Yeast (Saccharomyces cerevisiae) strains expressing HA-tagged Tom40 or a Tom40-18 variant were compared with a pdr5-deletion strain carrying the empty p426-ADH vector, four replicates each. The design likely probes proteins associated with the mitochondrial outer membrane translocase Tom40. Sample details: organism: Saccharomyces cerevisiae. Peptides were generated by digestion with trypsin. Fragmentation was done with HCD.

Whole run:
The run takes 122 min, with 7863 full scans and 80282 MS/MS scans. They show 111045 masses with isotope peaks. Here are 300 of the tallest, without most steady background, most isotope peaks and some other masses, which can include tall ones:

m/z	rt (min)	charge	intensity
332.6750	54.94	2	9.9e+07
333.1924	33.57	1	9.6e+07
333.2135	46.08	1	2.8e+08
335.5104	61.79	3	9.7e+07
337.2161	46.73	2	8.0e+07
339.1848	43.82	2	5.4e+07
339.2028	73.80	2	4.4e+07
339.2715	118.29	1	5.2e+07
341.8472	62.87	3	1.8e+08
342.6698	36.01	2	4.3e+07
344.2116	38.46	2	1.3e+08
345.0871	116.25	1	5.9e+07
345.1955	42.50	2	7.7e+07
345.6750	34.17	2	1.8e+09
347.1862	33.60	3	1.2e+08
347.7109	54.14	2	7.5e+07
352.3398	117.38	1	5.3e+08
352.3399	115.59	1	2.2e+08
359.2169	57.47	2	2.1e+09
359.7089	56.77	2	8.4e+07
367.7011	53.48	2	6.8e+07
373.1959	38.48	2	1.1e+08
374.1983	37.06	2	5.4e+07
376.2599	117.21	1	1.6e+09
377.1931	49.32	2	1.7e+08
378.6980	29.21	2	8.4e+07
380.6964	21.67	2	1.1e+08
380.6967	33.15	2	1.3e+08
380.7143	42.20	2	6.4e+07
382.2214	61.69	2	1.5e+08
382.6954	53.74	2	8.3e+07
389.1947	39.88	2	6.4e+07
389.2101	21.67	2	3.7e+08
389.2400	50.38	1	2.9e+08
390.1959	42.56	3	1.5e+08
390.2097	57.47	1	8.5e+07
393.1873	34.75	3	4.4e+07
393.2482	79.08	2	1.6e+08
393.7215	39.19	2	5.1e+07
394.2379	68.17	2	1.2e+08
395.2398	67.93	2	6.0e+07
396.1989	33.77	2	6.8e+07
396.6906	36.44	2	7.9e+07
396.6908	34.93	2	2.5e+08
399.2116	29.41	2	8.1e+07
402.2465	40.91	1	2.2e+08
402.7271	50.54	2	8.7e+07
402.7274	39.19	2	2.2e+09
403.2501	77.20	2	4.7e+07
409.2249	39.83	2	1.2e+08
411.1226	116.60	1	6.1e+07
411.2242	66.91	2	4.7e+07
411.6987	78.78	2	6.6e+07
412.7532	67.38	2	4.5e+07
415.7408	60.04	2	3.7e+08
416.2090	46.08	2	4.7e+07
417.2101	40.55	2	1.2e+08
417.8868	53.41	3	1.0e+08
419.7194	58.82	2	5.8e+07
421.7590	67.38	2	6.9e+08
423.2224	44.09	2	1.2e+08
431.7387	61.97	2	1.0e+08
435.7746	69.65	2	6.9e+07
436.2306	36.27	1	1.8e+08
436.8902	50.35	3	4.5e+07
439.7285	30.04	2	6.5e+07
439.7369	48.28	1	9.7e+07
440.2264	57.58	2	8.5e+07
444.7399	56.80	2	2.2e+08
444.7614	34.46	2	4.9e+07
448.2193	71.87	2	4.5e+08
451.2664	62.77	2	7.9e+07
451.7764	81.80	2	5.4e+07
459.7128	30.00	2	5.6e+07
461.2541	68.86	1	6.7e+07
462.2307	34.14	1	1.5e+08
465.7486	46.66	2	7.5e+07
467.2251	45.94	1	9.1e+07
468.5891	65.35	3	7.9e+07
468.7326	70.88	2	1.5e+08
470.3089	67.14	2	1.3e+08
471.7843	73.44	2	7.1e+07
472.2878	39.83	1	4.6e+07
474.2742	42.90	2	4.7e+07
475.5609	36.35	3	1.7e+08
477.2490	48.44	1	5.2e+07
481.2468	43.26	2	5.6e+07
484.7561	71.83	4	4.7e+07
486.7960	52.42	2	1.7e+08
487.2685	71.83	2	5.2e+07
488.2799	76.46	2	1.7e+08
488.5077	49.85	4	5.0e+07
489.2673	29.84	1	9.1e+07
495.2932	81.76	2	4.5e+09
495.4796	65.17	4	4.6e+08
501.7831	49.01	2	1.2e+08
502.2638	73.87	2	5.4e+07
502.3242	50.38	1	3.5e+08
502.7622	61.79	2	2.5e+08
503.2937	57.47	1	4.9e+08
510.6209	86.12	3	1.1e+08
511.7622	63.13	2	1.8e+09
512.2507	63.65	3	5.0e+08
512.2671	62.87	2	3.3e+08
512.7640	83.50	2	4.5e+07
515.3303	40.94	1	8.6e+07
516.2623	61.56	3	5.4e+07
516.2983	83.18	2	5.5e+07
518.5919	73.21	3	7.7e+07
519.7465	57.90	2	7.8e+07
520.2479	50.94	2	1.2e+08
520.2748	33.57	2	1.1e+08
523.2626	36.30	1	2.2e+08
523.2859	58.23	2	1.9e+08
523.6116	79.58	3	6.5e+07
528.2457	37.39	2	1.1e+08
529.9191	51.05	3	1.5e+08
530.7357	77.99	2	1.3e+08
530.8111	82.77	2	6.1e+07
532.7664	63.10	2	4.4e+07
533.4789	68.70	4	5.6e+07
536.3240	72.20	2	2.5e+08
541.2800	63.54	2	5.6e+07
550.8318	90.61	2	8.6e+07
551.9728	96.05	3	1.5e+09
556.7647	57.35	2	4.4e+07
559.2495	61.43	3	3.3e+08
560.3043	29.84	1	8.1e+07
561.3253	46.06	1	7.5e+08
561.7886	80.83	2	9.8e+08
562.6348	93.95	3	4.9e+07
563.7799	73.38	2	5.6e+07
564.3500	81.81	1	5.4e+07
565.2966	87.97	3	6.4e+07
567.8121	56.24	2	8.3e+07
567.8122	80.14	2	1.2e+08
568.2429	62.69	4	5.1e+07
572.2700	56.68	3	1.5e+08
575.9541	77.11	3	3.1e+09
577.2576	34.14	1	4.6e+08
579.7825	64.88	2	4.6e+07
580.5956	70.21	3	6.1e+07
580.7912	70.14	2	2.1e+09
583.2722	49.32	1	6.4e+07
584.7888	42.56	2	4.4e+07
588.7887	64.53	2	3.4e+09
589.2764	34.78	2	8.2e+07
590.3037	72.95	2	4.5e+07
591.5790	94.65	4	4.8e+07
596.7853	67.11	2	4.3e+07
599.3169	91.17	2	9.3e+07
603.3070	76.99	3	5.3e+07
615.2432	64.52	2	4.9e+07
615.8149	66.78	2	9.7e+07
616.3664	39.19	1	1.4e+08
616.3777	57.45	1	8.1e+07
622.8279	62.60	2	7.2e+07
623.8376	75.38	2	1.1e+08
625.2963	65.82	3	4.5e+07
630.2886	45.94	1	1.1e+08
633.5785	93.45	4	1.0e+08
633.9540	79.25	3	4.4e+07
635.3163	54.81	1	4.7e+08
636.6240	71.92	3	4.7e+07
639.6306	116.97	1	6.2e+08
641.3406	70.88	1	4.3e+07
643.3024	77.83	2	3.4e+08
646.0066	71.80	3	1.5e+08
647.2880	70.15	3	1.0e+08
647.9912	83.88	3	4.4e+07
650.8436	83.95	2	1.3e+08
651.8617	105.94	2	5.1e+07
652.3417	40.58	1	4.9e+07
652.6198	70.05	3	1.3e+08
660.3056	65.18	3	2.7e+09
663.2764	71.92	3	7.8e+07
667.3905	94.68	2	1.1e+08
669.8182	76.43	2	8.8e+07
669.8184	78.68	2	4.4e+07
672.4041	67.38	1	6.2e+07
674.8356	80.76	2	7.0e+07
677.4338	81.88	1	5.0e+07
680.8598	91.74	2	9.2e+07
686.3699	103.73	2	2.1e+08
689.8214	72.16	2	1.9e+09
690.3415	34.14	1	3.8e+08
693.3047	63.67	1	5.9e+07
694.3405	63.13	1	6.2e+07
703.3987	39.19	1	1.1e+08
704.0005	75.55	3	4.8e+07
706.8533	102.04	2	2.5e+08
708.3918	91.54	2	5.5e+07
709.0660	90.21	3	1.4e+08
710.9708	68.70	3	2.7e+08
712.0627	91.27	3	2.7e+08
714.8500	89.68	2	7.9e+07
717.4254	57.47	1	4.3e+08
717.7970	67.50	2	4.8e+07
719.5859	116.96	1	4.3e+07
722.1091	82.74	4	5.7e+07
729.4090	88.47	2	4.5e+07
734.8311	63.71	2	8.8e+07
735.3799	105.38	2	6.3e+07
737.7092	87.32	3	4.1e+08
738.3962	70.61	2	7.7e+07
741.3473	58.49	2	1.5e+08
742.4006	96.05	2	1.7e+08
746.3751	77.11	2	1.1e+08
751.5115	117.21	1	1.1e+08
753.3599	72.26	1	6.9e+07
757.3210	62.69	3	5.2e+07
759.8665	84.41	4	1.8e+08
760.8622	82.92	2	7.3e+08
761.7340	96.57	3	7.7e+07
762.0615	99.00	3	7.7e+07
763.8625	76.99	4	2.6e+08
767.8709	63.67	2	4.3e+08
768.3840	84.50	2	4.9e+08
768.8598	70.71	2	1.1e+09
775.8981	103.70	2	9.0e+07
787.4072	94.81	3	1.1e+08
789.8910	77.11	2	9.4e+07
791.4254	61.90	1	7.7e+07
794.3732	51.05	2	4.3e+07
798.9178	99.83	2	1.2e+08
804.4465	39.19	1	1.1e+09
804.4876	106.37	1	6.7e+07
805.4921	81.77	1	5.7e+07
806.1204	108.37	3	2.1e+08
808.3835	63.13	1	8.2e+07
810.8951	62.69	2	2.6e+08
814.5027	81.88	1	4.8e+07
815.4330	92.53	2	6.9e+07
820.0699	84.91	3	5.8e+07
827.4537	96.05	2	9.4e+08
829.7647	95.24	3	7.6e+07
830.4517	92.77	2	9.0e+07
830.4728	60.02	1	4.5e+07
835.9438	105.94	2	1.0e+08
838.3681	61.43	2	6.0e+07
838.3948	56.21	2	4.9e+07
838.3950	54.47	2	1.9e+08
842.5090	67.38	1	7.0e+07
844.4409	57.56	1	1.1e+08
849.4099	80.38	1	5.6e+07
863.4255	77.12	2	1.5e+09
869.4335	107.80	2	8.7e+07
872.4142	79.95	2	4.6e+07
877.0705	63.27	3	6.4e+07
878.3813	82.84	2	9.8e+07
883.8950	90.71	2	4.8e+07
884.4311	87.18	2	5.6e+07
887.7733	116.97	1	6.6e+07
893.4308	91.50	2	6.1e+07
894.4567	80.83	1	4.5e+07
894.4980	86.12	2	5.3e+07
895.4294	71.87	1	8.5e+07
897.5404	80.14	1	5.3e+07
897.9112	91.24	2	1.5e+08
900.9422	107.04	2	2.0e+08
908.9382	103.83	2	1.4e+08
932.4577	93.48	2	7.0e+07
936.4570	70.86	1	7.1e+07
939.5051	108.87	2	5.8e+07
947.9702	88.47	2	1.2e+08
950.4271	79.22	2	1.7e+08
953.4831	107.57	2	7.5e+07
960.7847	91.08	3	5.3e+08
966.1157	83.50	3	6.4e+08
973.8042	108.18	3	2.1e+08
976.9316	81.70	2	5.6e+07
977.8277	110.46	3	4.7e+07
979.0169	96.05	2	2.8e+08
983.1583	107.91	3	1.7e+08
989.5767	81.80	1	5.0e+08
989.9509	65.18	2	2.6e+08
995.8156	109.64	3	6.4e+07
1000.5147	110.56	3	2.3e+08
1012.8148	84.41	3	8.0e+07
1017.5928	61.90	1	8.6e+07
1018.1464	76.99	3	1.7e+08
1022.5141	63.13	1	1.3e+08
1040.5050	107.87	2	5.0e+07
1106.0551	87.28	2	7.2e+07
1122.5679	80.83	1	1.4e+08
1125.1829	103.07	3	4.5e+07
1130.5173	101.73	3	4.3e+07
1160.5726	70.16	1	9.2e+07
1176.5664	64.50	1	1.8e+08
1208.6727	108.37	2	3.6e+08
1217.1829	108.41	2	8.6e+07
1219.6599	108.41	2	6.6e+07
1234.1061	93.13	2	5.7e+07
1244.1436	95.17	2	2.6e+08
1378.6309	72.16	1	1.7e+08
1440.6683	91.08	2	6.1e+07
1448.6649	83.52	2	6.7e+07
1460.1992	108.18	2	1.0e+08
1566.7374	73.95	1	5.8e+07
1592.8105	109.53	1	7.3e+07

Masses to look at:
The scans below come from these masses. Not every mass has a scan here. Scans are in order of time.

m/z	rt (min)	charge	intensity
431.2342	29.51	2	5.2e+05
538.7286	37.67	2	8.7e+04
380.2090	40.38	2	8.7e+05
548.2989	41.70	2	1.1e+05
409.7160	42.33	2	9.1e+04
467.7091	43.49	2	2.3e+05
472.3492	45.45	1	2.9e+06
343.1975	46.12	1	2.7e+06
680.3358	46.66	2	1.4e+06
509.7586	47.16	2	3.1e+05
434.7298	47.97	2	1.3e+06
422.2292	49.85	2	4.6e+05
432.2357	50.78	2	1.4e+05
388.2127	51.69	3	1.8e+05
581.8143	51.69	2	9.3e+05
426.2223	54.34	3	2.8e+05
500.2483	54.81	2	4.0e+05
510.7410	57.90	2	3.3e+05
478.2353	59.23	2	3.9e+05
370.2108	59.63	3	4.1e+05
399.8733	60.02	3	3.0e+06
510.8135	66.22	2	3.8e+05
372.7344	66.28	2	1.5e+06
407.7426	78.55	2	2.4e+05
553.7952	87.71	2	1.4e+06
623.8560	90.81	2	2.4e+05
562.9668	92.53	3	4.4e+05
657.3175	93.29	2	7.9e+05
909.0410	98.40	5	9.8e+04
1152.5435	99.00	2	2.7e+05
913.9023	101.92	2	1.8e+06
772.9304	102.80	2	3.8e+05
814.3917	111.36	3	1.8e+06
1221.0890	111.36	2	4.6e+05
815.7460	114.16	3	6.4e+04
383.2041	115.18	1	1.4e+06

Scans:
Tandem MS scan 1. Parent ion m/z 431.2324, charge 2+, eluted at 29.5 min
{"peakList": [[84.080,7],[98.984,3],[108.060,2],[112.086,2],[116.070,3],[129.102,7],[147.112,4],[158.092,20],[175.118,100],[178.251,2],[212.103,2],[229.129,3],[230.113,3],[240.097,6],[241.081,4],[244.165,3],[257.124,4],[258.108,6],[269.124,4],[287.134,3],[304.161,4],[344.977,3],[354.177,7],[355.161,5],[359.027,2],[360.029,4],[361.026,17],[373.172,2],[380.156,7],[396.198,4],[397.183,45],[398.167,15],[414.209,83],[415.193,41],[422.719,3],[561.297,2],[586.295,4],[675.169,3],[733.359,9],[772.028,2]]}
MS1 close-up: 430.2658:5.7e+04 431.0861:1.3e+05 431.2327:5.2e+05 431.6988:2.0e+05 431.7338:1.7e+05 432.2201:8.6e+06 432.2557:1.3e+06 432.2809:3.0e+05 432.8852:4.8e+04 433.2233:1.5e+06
Suggested sequence: KFNNNPK
Assignment confidence: 0.90
What each peak is: imm K-NH3 at 84.080, y1-H2O at 129.102, y1 at 147.112, y2 at 244.165, precursor-NH3++ at 422.719, y5 at 586.295, y6 at 733.359

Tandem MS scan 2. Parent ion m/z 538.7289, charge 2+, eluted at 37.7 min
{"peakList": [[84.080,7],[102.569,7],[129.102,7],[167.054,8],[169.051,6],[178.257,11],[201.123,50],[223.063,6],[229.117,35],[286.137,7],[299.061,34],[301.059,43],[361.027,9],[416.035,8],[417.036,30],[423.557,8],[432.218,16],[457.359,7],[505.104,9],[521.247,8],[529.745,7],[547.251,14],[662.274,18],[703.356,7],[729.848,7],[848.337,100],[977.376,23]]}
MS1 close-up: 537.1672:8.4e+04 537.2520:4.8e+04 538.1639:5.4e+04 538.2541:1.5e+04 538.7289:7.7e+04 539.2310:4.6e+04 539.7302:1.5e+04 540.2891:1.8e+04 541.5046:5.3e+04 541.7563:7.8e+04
Suggested sequence: VEGEDDGAER
Assignment confidence: 0.99
What each peak is: a2 at 201.123, b2 at 229.117, b3 at 286.137, y4 at 432.218, y5 at 547.251, y6 at 662.274, y8 at 848.337, y9 at 977.376

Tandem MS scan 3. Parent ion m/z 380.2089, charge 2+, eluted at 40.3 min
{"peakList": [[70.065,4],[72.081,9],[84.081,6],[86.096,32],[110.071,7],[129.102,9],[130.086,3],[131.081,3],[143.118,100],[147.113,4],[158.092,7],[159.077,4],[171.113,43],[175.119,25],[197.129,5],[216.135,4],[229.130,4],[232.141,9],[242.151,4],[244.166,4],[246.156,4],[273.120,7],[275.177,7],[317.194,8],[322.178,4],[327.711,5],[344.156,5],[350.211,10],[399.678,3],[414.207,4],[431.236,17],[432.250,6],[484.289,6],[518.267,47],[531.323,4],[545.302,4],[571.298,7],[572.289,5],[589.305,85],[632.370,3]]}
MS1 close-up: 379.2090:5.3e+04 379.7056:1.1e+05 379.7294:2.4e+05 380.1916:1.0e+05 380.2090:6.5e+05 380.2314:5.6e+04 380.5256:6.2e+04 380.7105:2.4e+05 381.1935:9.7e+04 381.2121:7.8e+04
Suggested sequence: GLASNAAR
Assignment confidence: 0.98
What each peak is: imm L/I at 86.096, int. AS-CO at 131.081, a2 at 143.118, y1-NH3 at 158.092, int. AS at 159.077, b2 at 171.113, y1 at 175.119, y2-NH3 at 229.130, b3 at 242.151, y2 at 246.156, int. ASN at 273.120, y3 at 317.194, int. ASNA at 344.156, y4-NH3 at 414.207, y4 at 431.236, y5 at 518.267, y6-H2O at 571.298, y6 at 589.305

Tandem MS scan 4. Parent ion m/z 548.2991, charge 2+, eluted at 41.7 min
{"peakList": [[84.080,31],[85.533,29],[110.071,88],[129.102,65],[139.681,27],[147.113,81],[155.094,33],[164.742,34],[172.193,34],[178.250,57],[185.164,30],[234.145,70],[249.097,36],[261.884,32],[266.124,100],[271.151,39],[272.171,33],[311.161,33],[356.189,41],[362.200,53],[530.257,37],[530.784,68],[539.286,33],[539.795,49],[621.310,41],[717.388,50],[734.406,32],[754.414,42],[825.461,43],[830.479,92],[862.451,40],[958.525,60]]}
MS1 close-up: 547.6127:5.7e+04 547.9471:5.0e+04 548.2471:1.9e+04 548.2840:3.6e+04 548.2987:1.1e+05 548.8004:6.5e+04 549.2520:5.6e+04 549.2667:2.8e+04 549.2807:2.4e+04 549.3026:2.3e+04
Suggested sequence: HQLNQIQSK
Assignment confidence: 0.99
What each peak is: imm K-NH3 at 84.080, imm H at 110.071, y1-H2O at 129.102, y1 at 147.113, y2 at 234.145, b2-NH3 at 249.097, b2 at 266.124, b5++ at 311.161, int. QLN at 356.189, y3 at 362.200, b5 at 621.310, y6 at 717.388, y7 at 830.479, b7 at 862.451, y8 at 958.525

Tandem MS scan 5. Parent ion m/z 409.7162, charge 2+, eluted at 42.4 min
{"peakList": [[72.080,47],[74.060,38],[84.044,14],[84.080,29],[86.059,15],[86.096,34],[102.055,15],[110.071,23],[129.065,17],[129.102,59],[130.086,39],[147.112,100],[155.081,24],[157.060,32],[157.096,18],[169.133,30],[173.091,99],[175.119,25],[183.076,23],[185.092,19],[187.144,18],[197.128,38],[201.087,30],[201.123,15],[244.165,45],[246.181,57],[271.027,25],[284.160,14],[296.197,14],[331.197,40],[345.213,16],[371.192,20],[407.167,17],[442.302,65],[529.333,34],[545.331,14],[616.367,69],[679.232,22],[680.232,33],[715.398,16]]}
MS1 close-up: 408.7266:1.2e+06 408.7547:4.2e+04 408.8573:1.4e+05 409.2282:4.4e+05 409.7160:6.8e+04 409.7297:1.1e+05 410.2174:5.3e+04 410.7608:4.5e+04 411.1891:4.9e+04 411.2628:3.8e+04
Suggested sequence: QELSDVK
Assignment confidence: 0.25
Could also be: TVEGSTPK (confidence 0.20)
More than one peptide fits the precursor and some of the fragments.
What each peak is for the first candidate: imm V at 72.080, imm E-H2O at 84.044, imm K-NH3 at 84.080, imm L/I at 86.096, imm E at 102.055, y1-H2O at 129.102, y1-NH3 at 130.086, y1 at 147.112, y2 at 246.181, b3 at 371.192

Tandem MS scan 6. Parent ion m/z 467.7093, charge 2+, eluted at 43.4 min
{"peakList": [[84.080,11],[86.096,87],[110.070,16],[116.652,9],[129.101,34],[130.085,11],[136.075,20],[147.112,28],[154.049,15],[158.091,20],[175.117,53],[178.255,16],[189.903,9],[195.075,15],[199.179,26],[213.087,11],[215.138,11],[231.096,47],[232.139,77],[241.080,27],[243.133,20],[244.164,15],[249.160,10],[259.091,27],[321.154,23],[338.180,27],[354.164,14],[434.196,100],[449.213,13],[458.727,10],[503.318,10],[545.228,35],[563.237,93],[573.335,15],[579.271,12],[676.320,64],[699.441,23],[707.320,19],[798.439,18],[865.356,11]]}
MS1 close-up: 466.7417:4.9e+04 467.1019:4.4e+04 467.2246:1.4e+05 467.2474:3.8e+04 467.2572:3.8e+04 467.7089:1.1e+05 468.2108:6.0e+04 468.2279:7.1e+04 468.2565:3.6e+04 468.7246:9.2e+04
Suggested sequence: EELESDGR
Assignment confidence: 0.99
What each peak is: imm L/I at 86.096, y1-NH3 at 158.091, y1 at 175.117, int. EL-CO at 215.138, a2 at 231.096, y2 at 232.139, b2-H2O at 241.080, int. EL at 243.133, b2 at 259.091, b3-H2O at 354.164, y4 at 434.196, y5-H2O at 545.228, y5 at 563.237, y6 at 676.320

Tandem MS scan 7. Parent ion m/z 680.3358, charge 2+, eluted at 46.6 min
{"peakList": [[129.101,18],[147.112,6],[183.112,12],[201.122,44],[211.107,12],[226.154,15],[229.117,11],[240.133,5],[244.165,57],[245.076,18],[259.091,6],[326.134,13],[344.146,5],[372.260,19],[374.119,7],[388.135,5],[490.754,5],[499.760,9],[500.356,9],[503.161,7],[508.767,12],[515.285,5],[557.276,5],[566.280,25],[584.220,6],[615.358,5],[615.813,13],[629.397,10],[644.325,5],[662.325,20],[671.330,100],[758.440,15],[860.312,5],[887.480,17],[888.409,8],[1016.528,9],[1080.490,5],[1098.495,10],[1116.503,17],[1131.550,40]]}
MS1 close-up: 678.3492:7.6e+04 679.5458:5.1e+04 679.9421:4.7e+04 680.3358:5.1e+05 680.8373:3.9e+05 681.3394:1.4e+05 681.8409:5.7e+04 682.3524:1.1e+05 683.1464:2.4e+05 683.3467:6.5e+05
Suggested sequence: EVDEEEEKKPK
Assignment confidence: 0.99
What each peak is: y1-H2O at 129.101, y1 at 147.112, a2 at 201.122, b2-H2O at 211.107, y2-H2O at 226.154, b2 at 229.117, y2 at 244.165, int. DE at 245.076, int. EE at 259.091, b3-H2O at 326.134, b3 at 344.146, y3 at 372.260, int. DEE at 374.119, int. EEE at 388.135, y8-H2O++ at 499.760, y4 at 500.356, int. DEEE at 503.161, y8++ at 508.767, int. EEKK at 515.285, y9-H2O++ at 557.276, y9++ at 566.280, b5-H2O at 584.220, y10++ at 615.813, y5 at 629.397, precursor-H2O++ at 671.330, y6 at 758.440, b7 at 860.312, y7 at 887.480, y8 at 1016.528, b9-H2O at 1098.495, b9 at 1116.503, y9 at 1131.550

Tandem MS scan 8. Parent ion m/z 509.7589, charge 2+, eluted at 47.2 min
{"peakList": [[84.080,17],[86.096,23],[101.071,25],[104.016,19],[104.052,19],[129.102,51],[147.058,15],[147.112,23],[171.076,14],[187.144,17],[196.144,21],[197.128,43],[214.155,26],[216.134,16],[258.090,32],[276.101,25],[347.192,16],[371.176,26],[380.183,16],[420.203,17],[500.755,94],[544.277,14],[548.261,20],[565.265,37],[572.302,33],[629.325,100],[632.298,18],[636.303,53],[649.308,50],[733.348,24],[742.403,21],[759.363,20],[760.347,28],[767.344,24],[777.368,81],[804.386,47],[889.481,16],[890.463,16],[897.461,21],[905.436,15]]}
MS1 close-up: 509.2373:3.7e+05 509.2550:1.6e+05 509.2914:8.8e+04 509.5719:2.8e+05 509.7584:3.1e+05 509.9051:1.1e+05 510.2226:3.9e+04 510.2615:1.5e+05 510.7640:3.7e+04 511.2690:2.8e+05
Suggested sequence: QIQTQNMR
Assignment confidence: 0.99
What each peak is: imm L/I at 86.096, a1 at 101.071, imm M at 104.052, a2 at 214.155, y6-H2O++ at 380.183, y3 at 420.203, precursor-H2O++ at 500.755, y4 at 548.261, y5 at 649.308, y6-H2O at 759.363, y6-NH3 at 760.347, y6 at 777.368

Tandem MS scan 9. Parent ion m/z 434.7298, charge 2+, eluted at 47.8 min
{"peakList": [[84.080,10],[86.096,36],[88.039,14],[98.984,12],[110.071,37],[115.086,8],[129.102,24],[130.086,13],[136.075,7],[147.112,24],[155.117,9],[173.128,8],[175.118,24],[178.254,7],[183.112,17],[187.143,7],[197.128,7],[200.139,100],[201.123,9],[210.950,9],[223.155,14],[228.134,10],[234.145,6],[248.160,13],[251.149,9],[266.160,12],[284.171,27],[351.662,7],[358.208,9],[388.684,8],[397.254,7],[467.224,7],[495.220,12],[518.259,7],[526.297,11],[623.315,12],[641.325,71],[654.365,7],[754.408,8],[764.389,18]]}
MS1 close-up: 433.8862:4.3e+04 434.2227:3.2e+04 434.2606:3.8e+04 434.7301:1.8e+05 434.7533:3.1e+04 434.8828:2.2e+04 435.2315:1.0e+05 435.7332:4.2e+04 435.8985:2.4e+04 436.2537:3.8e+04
Suggested sequence: NIDELHK
Assignment confidence: 0.99
What each peak is: imm K-NH3 at 84.080, imm L/I at 86.096, imm D at 88.039, imm H at 110.071, y1-H2O at 129.102, y1-NH3 at 130.086, y1 at 147.112, a2 at 200.139, int. LH-CO at 223.155, b2 at 228.134, int. LH at 251.149, y2-H2O at 266.160, y2 at 284.171, y3 at 397.254, int. DELH at 495.220, y4 at 526.297, y5-H2O at 623.315, y5 at 641.325, y6 at 754.408

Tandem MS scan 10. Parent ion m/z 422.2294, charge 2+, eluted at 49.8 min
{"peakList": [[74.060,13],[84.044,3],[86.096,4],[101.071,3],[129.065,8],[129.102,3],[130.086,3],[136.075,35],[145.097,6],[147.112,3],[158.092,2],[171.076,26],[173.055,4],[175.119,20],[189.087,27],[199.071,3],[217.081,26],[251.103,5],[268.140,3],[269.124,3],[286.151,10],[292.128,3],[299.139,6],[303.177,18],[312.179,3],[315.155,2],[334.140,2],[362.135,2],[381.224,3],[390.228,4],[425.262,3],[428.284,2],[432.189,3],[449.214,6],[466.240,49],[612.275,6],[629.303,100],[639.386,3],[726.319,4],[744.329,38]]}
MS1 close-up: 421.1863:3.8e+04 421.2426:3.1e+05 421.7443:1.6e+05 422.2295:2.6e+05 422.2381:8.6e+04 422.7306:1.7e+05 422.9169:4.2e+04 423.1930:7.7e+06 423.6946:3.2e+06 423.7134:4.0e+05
Suggested sequence: M(ox)GTLLHR
Assignment confidence: 0.90
What each peak is: imm T at 74.060, imm L/I at 86.096, y1-NH3 at 158.092, y1 at 175.119, y2 at 312.179, precursor-CH4SO++ at 390.228, y3 at 425.262, y5 at 639.386

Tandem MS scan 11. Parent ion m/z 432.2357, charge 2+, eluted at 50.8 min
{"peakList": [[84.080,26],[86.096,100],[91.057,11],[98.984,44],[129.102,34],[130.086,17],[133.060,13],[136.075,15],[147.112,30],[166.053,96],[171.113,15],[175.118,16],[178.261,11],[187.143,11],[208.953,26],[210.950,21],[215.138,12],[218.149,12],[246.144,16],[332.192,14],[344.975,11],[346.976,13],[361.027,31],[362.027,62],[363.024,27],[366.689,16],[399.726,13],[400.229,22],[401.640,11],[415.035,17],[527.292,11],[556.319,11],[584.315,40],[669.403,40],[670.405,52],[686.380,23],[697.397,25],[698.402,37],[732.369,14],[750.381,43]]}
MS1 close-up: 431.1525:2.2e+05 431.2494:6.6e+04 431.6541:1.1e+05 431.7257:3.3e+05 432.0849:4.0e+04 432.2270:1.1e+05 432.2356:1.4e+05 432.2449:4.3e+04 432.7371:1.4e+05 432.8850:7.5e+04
Suggested sequence: IGTM(ox)LNAK
Assignment confidence: 0.99
What each peak is: imm K-NH3 at 84.080, imm L/I at 86.096, y1-H2O at 129.102, y1-NH3 at 130.086, y1 at 147.112, b2 at 171.113, y2 at 218.149, y3 at 332.192, y7-H2O++ at 366.689, y7-CH4SO at 686.380, y7-H2O at 732.369, y7 at 750.381

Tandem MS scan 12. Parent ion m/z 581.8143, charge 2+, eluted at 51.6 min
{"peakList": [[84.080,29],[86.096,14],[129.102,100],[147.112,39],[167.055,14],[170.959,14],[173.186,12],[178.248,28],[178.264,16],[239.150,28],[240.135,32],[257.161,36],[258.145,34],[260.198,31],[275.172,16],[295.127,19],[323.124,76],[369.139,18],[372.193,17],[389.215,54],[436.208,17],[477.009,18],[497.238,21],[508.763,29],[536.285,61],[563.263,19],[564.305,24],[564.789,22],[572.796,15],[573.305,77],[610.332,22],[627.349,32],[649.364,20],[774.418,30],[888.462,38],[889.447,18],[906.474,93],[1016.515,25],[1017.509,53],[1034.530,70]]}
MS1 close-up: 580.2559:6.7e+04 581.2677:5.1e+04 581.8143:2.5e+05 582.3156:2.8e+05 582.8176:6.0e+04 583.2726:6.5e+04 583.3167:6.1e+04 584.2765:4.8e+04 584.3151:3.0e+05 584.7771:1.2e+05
Suggested sequence: KQEQIFNQK
Assignment confidence: 0.99
What each peak is: imm K-NH3 at 84.080, imm L/I at 86.096, y1-H2O at 129.102, y1 at 147.112, b2-H2O at 239.150, b2-NH3 at 240.135, b2 at 257.161, y2-NH3 at 258.145, y2 at 275.172, y3-NH3 at 372.193, y3 at 389.215, b4-NH3 at 497.238, b8++ at 508.763, y4 at 536.285, precursor-NH3++ at 573.305, b5 at 627.349, y5 at 649.364, b6 at 774.418, b7 at 888.462, y7-NH3 at 889.447, y7 at 906.474, b8 at 1016.515, y8-NH3 at 1017.509, y8 at 1034.530

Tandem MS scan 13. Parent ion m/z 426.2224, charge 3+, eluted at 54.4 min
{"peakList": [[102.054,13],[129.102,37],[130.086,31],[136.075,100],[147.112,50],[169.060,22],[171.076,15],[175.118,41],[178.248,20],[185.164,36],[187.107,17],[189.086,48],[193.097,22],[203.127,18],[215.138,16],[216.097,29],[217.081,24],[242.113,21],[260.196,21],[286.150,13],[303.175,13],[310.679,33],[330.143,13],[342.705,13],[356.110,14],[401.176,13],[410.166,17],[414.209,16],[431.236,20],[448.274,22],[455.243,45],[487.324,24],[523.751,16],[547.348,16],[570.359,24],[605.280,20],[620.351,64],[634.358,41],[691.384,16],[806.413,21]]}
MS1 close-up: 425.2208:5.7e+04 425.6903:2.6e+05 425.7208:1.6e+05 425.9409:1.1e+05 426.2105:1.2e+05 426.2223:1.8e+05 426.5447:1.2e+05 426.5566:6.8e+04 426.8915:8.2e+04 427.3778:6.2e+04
Suggested sequence: VLEEDAPGYKR
Assignment confidence: 0.90
What each peak is: imm E at 102.054, imm Y at 136.075, y1 at 175.118, a2 at 185.164, y5++ at 310.679, y9-H2O++ at 523.751, y5 at 620.351, y6 at 691.384, y7 at 806.413

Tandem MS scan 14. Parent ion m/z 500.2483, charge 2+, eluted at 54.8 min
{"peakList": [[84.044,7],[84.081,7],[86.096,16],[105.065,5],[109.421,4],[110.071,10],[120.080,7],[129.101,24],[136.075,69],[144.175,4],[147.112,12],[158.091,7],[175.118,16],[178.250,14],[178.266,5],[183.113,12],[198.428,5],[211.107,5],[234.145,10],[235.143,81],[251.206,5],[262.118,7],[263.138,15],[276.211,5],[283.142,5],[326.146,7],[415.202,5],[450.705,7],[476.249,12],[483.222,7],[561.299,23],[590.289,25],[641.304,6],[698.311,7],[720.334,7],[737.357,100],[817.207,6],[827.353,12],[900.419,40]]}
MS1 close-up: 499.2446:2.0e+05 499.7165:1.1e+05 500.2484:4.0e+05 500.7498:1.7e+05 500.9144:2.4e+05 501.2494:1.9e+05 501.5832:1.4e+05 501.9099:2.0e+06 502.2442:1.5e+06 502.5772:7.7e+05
Suggested sequence: VYFNNQSK
Assignment confidence: 0.99
What each peak is: imm Q-NH3 at 84.044, imm K-NH3 at 84.081, imm F at 120.080, y1-H2O at 129.101, imm Y at 136.075, y1 at 147.112, y2 at 234.145, a2 at 235.143, int. FN at 262.118, b2 at 263.138, y4 at 476.249, y5 at 590.289, y6-NH3 at 720.334, y6 at 737.357, y7 at 900.419

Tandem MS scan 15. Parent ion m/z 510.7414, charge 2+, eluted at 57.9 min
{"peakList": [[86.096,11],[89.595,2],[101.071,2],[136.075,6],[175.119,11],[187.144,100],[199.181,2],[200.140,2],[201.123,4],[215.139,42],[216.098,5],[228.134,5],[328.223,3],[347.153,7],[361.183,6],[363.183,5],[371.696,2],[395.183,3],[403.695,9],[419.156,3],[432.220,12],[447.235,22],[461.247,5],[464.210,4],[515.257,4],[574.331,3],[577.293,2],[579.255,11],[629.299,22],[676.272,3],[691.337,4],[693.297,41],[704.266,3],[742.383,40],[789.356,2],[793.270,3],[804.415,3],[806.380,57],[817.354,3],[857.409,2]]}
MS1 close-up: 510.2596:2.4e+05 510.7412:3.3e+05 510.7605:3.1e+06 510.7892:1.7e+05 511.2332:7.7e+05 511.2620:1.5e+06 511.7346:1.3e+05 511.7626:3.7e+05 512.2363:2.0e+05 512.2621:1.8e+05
Suggested sequence: YDD(-h2o)ALNATR
Assignment confidence: 0.85
What each peak is: imm L/I at 86.096, imm Y at 136.075, y1 at 175.119, y7-NH3++ at 363.183, y7++ at 371.696, y4 at 461.247, y5 at 574.331, y7 at 742.383, y8 at 857.409

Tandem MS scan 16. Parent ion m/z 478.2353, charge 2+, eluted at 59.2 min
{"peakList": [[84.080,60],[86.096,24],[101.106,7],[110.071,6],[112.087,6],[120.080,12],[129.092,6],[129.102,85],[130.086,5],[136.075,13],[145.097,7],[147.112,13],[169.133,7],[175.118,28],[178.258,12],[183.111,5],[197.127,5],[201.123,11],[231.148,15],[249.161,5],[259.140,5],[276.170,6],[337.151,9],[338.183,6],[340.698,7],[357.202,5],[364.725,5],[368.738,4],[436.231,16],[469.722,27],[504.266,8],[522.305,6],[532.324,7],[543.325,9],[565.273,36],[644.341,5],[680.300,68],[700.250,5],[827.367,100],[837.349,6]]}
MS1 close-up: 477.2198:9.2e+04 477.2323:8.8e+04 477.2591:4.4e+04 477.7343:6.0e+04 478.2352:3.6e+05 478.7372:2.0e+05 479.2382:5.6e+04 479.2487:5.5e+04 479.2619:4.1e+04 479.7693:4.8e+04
Suggested sequence: KFDEFNR
Assignment confidence: 0.99
What each peak is: imm K-NH3 at 84.080, a1 at 101.106, imm R-NH3 at 112.087, imm F at 120.080, y1 at 175.118, b2-NH3 at 259.140, b2 at 276.170, y3 at 436.231, precursor-NH3++ at 469.722, y4 at 565.273, y5 at 680.300, y6 at 827.367

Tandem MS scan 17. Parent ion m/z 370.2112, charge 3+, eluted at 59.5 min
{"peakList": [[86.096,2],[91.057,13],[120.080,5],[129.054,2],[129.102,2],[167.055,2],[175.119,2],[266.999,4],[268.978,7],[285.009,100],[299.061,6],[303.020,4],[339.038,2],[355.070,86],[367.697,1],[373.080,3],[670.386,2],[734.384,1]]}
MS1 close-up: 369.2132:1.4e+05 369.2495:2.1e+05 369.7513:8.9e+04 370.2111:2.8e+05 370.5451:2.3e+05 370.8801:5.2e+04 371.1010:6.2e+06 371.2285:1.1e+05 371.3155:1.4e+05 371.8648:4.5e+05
Suggested sequence: FVKPM(ox)ITTR
Assignment confidence: 0.90
What each peak is: imm L/I at 86.096, imm F at 120.080, y1 at 175.119, y6++ at 367.697, y6-CH4SO at 670.386, y6 at 734.384

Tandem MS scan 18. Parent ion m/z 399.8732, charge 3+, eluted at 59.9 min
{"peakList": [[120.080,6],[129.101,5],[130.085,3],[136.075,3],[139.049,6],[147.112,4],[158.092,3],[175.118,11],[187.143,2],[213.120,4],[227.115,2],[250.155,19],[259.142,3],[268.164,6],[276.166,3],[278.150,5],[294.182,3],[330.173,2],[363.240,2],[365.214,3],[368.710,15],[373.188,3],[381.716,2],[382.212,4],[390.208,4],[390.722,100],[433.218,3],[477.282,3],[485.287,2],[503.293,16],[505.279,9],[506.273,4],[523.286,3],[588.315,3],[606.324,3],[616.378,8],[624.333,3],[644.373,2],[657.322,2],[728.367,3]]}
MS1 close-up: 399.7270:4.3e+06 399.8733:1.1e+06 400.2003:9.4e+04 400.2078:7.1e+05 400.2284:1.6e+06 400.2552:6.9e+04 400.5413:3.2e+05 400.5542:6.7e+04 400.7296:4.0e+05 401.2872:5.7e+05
Suggested sequence: KFGHAYEAFK
Assignment confidence: 0.90
What each peak is: imm F at 120.080, y1-H2O at 129.101, y1-NH3 at 130.085, imm Y at 136.075, y1 at 147.112, b3-H2O++ at 158.092, b4-NH3++ at 227.115, b2-NH3 at 259.142, b2 at 276.166, y2 at 294.182, y3 at 365.214, y7++ at 433.218, b5-H2O at 523.286, y5 at 657.322, y6 at 728.367

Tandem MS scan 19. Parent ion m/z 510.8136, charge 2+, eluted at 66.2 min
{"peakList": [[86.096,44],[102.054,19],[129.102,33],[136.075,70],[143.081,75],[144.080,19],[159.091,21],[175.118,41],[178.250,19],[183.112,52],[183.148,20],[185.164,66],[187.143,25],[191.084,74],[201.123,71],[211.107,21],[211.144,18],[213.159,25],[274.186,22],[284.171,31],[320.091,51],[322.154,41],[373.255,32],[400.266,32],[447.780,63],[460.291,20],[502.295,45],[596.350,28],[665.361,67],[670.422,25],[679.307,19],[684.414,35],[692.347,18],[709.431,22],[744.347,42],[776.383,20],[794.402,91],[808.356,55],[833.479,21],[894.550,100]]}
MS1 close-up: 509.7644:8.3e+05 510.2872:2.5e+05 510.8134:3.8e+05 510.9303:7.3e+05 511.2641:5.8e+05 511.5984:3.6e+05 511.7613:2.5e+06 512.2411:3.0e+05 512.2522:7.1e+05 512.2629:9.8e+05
Suggested sequence: TPLLAIQHK
Assignment confidence: 0.90
What each peak is: imm L/I at 86.096, y1-H2O at 129.102, y2 at 284.171, y8++ at 460.291, precursor-NH3++ at 502.295, y5 at 596.350, y6 at 709.431

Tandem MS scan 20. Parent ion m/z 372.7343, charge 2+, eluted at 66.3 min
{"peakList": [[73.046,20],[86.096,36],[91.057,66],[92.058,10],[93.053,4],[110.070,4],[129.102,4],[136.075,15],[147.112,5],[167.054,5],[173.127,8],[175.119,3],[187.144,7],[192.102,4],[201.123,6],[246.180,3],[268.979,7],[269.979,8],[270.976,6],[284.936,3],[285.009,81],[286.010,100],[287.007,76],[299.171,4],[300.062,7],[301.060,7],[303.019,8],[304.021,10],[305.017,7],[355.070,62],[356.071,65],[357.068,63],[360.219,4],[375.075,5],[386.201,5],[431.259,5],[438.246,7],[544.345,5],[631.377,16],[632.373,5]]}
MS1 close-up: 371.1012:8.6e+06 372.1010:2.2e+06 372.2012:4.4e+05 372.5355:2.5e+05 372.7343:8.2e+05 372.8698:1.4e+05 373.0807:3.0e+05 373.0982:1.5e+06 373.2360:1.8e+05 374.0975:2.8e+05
Suggested sequence: ISLANVK
Assignment confidence: 0.90
What each peak is: imm L/I at 86.096, y1-H2O at 129.102, y1 at 147.112, a2 at 173.127, b2 at 201.123, y2 at 246.180, y3 at 360.219, y4 at 431.259, y5 at 544.345, y6 at 631.377

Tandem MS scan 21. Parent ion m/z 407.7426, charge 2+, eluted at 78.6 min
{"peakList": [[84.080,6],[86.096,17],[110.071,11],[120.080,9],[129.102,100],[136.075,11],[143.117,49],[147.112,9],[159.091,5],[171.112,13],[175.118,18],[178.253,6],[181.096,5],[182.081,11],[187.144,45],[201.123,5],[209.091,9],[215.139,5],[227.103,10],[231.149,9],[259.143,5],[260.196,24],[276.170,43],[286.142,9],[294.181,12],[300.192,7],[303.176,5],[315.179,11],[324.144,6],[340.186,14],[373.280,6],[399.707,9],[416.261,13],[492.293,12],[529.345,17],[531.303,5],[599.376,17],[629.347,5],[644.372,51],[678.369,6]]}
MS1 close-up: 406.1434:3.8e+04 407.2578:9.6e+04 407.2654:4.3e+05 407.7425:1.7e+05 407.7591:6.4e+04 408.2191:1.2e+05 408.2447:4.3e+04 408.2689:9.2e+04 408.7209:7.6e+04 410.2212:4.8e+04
Suggested sequence: GIDLLQR
Assignment confidence: 0.80
What each peak is: imm L/I at 86.096, a2 at 143.117, b2 at 171.112, y1 at 175.118, b3 at 286.142, y2 at 303.176, y3 at 416.261, y4 at 529.345, y5 at 644.372

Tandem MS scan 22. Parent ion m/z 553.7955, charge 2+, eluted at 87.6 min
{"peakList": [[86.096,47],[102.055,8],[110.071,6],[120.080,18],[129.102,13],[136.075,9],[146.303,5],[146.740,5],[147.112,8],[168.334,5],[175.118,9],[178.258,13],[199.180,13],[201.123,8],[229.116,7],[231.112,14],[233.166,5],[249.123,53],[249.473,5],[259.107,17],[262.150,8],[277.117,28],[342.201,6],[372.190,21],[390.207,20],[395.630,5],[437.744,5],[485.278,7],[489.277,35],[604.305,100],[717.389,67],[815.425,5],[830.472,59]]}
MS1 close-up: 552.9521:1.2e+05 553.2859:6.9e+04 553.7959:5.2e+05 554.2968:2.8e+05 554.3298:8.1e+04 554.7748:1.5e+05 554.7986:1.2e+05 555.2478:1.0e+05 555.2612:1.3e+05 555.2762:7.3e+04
Suggested sequence: EFLLDVQSR
Assignment confidence: 0.99
What each peak is: imm L/I at 86.096, a1 at 102.055, imm F at 120.080, y1 at 175.118, int. LD-CO at 201.123, int. LD at 229.116, a2 at 249.123, b2-H2O at 259.107, y2 at 262.150, b2 at 277.117, int. LLD at 342.201, b3-H2O at 372.190, b4-H2O at 485.278, y4 at 489.277, y5 at 604.305, y7 at 830.472

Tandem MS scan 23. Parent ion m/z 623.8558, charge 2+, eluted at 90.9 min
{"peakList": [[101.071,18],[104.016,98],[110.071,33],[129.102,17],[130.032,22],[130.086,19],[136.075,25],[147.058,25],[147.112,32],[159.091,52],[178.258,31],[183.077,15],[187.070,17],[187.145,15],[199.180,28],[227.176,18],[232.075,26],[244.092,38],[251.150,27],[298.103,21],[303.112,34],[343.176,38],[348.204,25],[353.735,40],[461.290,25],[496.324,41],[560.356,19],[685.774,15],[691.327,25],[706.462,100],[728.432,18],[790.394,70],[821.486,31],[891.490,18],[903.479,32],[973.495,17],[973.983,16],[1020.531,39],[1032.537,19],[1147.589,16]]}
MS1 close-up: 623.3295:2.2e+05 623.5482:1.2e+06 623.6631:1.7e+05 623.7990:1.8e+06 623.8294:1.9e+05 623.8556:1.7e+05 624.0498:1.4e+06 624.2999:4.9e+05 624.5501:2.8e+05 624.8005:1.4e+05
Suggested sequence: ILEYIETPLR
Assignment confidence: 0.90
What each peak is: imm Y at 136.075, a2 at 199.180, b2 at 227.176, y6 at 728.432, y7 at 891.490, y8 at 1020.531

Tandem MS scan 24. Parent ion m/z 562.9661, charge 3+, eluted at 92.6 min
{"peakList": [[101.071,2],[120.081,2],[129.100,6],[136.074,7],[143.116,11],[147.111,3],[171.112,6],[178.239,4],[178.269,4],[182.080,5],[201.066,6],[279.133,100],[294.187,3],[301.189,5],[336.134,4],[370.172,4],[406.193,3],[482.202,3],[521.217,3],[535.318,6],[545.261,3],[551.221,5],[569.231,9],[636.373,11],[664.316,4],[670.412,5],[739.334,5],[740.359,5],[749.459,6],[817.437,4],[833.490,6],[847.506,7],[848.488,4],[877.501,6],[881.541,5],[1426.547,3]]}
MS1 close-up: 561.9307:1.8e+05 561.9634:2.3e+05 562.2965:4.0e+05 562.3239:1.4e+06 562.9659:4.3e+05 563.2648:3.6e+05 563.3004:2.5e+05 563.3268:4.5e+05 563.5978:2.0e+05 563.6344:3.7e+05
Suggested sequence: HDTAGSIGAGALTGALFK
Assignment confidence: 0.99
What each peak is: imm F at 120.081, y1 at 147.111, y2 at 294.187, b3-H2O at 336.134, b8++ at 370.172, b5 at 482.202, y5 at 535.318, b6-H2O at 551.221, b6 at 569.231, y6 at 636.373, b7-H2O at 664.316, b8 at 739.334, y7 at 749.459, y9 at 877.501

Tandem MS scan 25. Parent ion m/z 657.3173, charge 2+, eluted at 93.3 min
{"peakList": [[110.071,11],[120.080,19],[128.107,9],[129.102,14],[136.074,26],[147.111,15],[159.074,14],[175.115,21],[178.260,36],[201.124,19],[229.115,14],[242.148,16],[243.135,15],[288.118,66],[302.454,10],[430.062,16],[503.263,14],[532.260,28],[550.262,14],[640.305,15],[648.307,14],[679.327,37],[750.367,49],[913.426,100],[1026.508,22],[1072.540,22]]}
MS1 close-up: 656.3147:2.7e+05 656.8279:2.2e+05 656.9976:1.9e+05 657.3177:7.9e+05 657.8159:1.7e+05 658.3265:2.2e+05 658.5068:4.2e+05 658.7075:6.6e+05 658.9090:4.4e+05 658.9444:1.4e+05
Suggested sequence: TGEIYAFGWNR
Assignment confidence: 0.99
What each peak is: imm F at 120.080, imm Y at 136.074, b2 at 159.074, y1 at 175.115, int. EI at 243.135, b3 at 288.118, y4 at 532.260, precursor-H2O++ at 648.307, y5 at 679.327, y6 at 750.367, y7 at 913.426, y8 at 1026.508

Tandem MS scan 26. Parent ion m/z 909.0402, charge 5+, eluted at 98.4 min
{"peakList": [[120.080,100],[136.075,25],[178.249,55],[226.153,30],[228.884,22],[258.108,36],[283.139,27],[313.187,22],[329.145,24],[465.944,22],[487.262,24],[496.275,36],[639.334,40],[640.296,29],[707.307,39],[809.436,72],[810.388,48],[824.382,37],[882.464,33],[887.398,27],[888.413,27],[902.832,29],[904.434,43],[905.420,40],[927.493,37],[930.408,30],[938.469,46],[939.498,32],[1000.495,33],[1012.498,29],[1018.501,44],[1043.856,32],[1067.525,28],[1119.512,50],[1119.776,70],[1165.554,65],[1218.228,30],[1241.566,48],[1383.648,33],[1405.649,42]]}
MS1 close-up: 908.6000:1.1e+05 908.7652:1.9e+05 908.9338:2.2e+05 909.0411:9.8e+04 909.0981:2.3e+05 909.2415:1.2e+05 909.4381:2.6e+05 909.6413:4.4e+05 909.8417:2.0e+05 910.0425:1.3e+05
Suggested sequence: YFTHASPTLFNAGTPKPQM[+15.9949]SSC[+71.0371]FLVAM[+15.9949]KEDSIEGIYDTLK
Assignment confidence: 0.60
What each peak is: imm F at 120.080, imm Y at 136.075, int. PK at 226.153, a2 at 283.139, y5 at 639.334, b11++ at 640.296, b6 at 707.307, y7 at 809.436, b8-H2O at 887.398, y23+++ at 904.434, b8 at 905.420, y8 at 938.469, b9-H2O at 1000.495, b9 at 1018.501, b10 at 1165.554

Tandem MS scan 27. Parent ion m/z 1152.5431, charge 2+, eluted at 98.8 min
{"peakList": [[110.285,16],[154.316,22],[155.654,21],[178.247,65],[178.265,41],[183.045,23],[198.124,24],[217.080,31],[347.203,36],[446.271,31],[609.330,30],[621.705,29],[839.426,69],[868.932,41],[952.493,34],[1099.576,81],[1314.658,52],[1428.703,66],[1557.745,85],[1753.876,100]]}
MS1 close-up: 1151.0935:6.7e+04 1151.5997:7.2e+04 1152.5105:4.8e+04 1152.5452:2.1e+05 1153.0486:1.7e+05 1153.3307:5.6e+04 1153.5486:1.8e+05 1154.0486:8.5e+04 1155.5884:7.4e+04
Suggested sequence: GYSENPVENSQFLTEYVATR
Assignment confidence: 0.99
What each peak is: int. SE at 217.080, y3 at 347.203, y4 at 446.271, y5 at 609.330, y7 at 839.426, y15-NH3++ at 868.932, y8 at 952.493, y9 at 1099.576, y11 at 1314.658, y12 at 1428.703, y13 at 1557.745, y15 at 1753.876

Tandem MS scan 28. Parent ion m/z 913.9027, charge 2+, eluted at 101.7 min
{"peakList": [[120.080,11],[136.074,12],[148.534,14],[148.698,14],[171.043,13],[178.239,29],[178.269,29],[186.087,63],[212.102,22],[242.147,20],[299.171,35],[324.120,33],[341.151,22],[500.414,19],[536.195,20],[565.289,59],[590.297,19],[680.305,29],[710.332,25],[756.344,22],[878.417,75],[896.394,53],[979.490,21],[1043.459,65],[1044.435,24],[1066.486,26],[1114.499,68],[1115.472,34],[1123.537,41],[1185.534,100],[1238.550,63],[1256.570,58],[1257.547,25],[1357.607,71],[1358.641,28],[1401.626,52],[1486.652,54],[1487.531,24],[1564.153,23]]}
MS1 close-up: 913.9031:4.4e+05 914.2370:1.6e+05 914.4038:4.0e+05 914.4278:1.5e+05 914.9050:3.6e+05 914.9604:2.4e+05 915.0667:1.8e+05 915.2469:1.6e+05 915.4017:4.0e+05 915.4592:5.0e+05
Suggested sequence: NPEETAAAFTDDGWFR
Assignment confidence: 0.99
What each peak is: imm F at 120.080, b2 at 212.102, b3-NH3 at 324.120, b3 at 341.151, y4 at 565.289, y5 at 680.305, y7 at 896.394, y8 at 1043.459, y9 at 1114.499, y10 at 1185.534, y11-H2O at 1238.550, y11 at 1256.570, y12 at 1357.607, y13 at 1486.652

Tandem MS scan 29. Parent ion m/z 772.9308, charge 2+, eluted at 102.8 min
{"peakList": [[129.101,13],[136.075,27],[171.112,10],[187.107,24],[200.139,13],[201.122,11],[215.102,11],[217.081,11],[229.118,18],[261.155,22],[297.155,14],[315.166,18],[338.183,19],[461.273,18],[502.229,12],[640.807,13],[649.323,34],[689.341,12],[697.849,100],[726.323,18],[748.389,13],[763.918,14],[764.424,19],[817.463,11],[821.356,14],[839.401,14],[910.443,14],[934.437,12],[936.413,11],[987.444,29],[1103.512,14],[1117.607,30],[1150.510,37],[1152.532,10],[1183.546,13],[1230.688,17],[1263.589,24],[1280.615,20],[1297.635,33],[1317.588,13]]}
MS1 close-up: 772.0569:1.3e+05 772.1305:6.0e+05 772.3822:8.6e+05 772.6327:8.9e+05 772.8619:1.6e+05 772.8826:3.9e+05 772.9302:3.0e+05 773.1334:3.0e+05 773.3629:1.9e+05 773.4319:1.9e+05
Suggested sequence: QSVISNVDSILLEK
Assignment confidence: 0.60
What each peak is: y1-H2O at 129.101, b3-H2O at 297.155, b3 at 315.166, precursor-H2O++ at 763.918, precursor-NH3++ at 764.424, y7 at 817.463, y10 at 1117.607, y11 at 1230.688
Likely also present: YTPSWALSWDYR, charge 2, m/z 772.86; its peaks: y2 at 338.183, y5 at 726.323, y6 at 839.401, y7 at 910.443, y9 at 1183.546

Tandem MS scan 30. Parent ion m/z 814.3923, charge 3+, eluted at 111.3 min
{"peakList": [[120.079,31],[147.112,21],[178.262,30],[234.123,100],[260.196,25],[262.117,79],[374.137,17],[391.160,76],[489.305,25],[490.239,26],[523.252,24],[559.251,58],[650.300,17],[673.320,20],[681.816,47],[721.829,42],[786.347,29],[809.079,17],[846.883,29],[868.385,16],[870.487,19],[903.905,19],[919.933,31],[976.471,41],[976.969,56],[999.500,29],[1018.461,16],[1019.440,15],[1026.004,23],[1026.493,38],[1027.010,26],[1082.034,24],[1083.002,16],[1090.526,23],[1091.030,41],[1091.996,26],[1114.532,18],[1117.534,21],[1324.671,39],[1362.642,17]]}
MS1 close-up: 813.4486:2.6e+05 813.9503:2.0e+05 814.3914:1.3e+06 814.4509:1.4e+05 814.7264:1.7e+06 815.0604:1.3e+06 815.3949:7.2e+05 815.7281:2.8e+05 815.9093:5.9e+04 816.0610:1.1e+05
Suggested sequence: NFEVLFLTDPIDEYAFTQLK plus a potassium ion in place of a proton (+37.956 Da), site not determined
Assignment confidence: 0.90
What each peak is: imm F at 120.079, y1 at 147.112, a2 at 234.123, y2 at 260.196, b2 at 262.117, b3-NH3 at 374.137, b3 at 391.160, y4 at 489.305, y15++ at 919.933, y16++ at 976.471, y16++ iso1 at 976.969, y8 at 999.500, y17++ at 1026.004, y18-NH3++ at 1082.034, y18++ at 1090.526, y18++ iso1 at 1091.030, y9 at 1114.532, y11 at 1324.671

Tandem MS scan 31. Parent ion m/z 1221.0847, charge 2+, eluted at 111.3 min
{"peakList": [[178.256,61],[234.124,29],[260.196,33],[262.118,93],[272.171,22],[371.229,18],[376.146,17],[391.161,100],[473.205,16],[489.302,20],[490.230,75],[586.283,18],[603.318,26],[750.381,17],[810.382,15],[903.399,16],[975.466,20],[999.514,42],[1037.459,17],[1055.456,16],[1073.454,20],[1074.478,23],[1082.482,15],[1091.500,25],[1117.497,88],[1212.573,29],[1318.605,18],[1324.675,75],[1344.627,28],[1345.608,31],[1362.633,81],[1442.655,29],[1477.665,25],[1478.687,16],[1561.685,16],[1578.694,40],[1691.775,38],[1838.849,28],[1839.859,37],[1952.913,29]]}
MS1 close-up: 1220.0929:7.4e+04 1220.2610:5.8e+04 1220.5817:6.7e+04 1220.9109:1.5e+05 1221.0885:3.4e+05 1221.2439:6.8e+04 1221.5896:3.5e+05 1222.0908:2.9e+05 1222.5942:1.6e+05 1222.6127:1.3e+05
Same neutral mass as scan 30, at another charge and at about the same time. A modification may sit on another residue here, which would move the fragments between the two sites. Shared peaks include that scan's b2, b3, y2, y4, y8 and y11.
Suggested sequence: NFEVLFLTDPIDEYAFTQLK with a calcium ion in place of two protons (+37.947 Da) (unlocalised)
Assignment confidence: 0.90
What each peak is: a2 at 234.124, y2 at 260.196, b2 at 262.118, y3-NH3 at 371.229, b3 at 391.161, b4-NH3 at 473.205, y4 at 489.302, b4 at 490.230, b5-NH3 at 586.283, b5 at 603.318, b6 at 750.381, y8 at 999.514, b9 at 1117.497, precursor-NH3++ at 1212.573, y11 at 1324.675, b12 at 1442.655, y12 at 1477.665, y13-NH3 at 1561.685, y13 at 1578.694, y14 at 1691.775, y15 at 1838.849, y15 iso1 at 1839.859

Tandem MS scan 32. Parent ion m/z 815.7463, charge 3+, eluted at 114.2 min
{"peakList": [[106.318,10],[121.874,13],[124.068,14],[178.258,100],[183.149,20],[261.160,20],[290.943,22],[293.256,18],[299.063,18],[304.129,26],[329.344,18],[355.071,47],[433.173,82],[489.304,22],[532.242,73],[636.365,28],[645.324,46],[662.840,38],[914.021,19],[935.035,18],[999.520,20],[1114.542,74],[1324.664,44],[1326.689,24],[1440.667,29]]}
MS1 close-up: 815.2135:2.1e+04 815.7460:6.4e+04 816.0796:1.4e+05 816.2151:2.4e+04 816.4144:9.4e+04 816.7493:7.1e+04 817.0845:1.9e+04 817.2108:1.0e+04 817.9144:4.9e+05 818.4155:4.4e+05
Suggested sequence: (ac)-NFEVLFLTDPIDEYAFTQLK
Assignment confidence: 0.40
What each peak is: int. LF at 261.160, b2 at 304.129, b3 at 433.173, y4 at 489.304, b4 at 532.242, y5 at 636.365, b5 at 645.324, y11++ at 662.840, y8 at 999.520, y9 at 1114.542, y11 at 1324.664

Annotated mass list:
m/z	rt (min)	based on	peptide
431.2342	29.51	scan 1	KFNNNPK
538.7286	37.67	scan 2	VEGEDDGAER
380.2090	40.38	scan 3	GLASNAAR
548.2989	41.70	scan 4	HQLNQIQSK
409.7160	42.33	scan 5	QELSDVK (only a guess)
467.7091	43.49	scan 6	EELESDGR
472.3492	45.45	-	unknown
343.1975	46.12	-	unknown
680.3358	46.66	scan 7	EVDEEEEKKPK
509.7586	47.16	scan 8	QIQTQNMR
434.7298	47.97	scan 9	NIDELHK
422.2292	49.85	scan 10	M(ox)GTLLHR
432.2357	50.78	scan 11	IGTM(ox)LNAK
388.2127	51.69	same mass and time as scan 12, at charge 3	KQEQIFNQK
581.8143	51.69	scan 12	KQEQIFNQK
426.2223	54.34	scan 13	VLEEDAPGYKR
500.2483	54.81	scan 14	VYFNNQSK
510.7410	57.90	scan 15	YDD(-h2o)ALNATR
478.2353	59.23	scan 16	KFDEFNR
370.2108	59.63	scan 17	FVKPM(ox)ITTR
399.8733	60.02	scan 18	KFGHAYEAFK
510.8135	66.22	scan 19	TPLLAIQHK
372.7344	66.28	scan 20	ISLANVK
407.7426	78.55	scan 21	GIDLLQR (uncertain)
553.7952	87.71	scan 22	EFLLDVQSR
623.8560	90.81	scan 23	ILEYIETPLR
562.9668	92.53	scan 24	HDTAGSIGAGALTGALFK
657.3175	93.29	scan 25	TGEIYAFGWNR
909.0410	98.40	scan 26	YFTHASPTLFNAGTPKPQM[+15.9949]SSC[+71.0371]FLVAM[+15.9949]KEDSIEGIYDTLK (uncertain)
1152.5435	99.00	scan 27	GYSENPVENSQFLTEYVATR
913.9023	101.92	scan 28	NPEETAAAFTDDGWFR
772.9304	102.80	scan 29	QSVISNVDSILLEK (uncertain)
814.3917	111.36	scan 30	NFEVLFLTDPIDEYAFTQLK with a potassium ion in place of a proton (+37.956 Da) (unlocalised)
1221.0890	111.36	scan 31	NFEVLFLTDPIDEYAFTQLK plus a calcium ion in place of two protons (+37.947 Da), site not determined
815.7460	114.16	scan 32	(ac)-NFEVLFLTDPIDEYAFTQLK (only a guess)
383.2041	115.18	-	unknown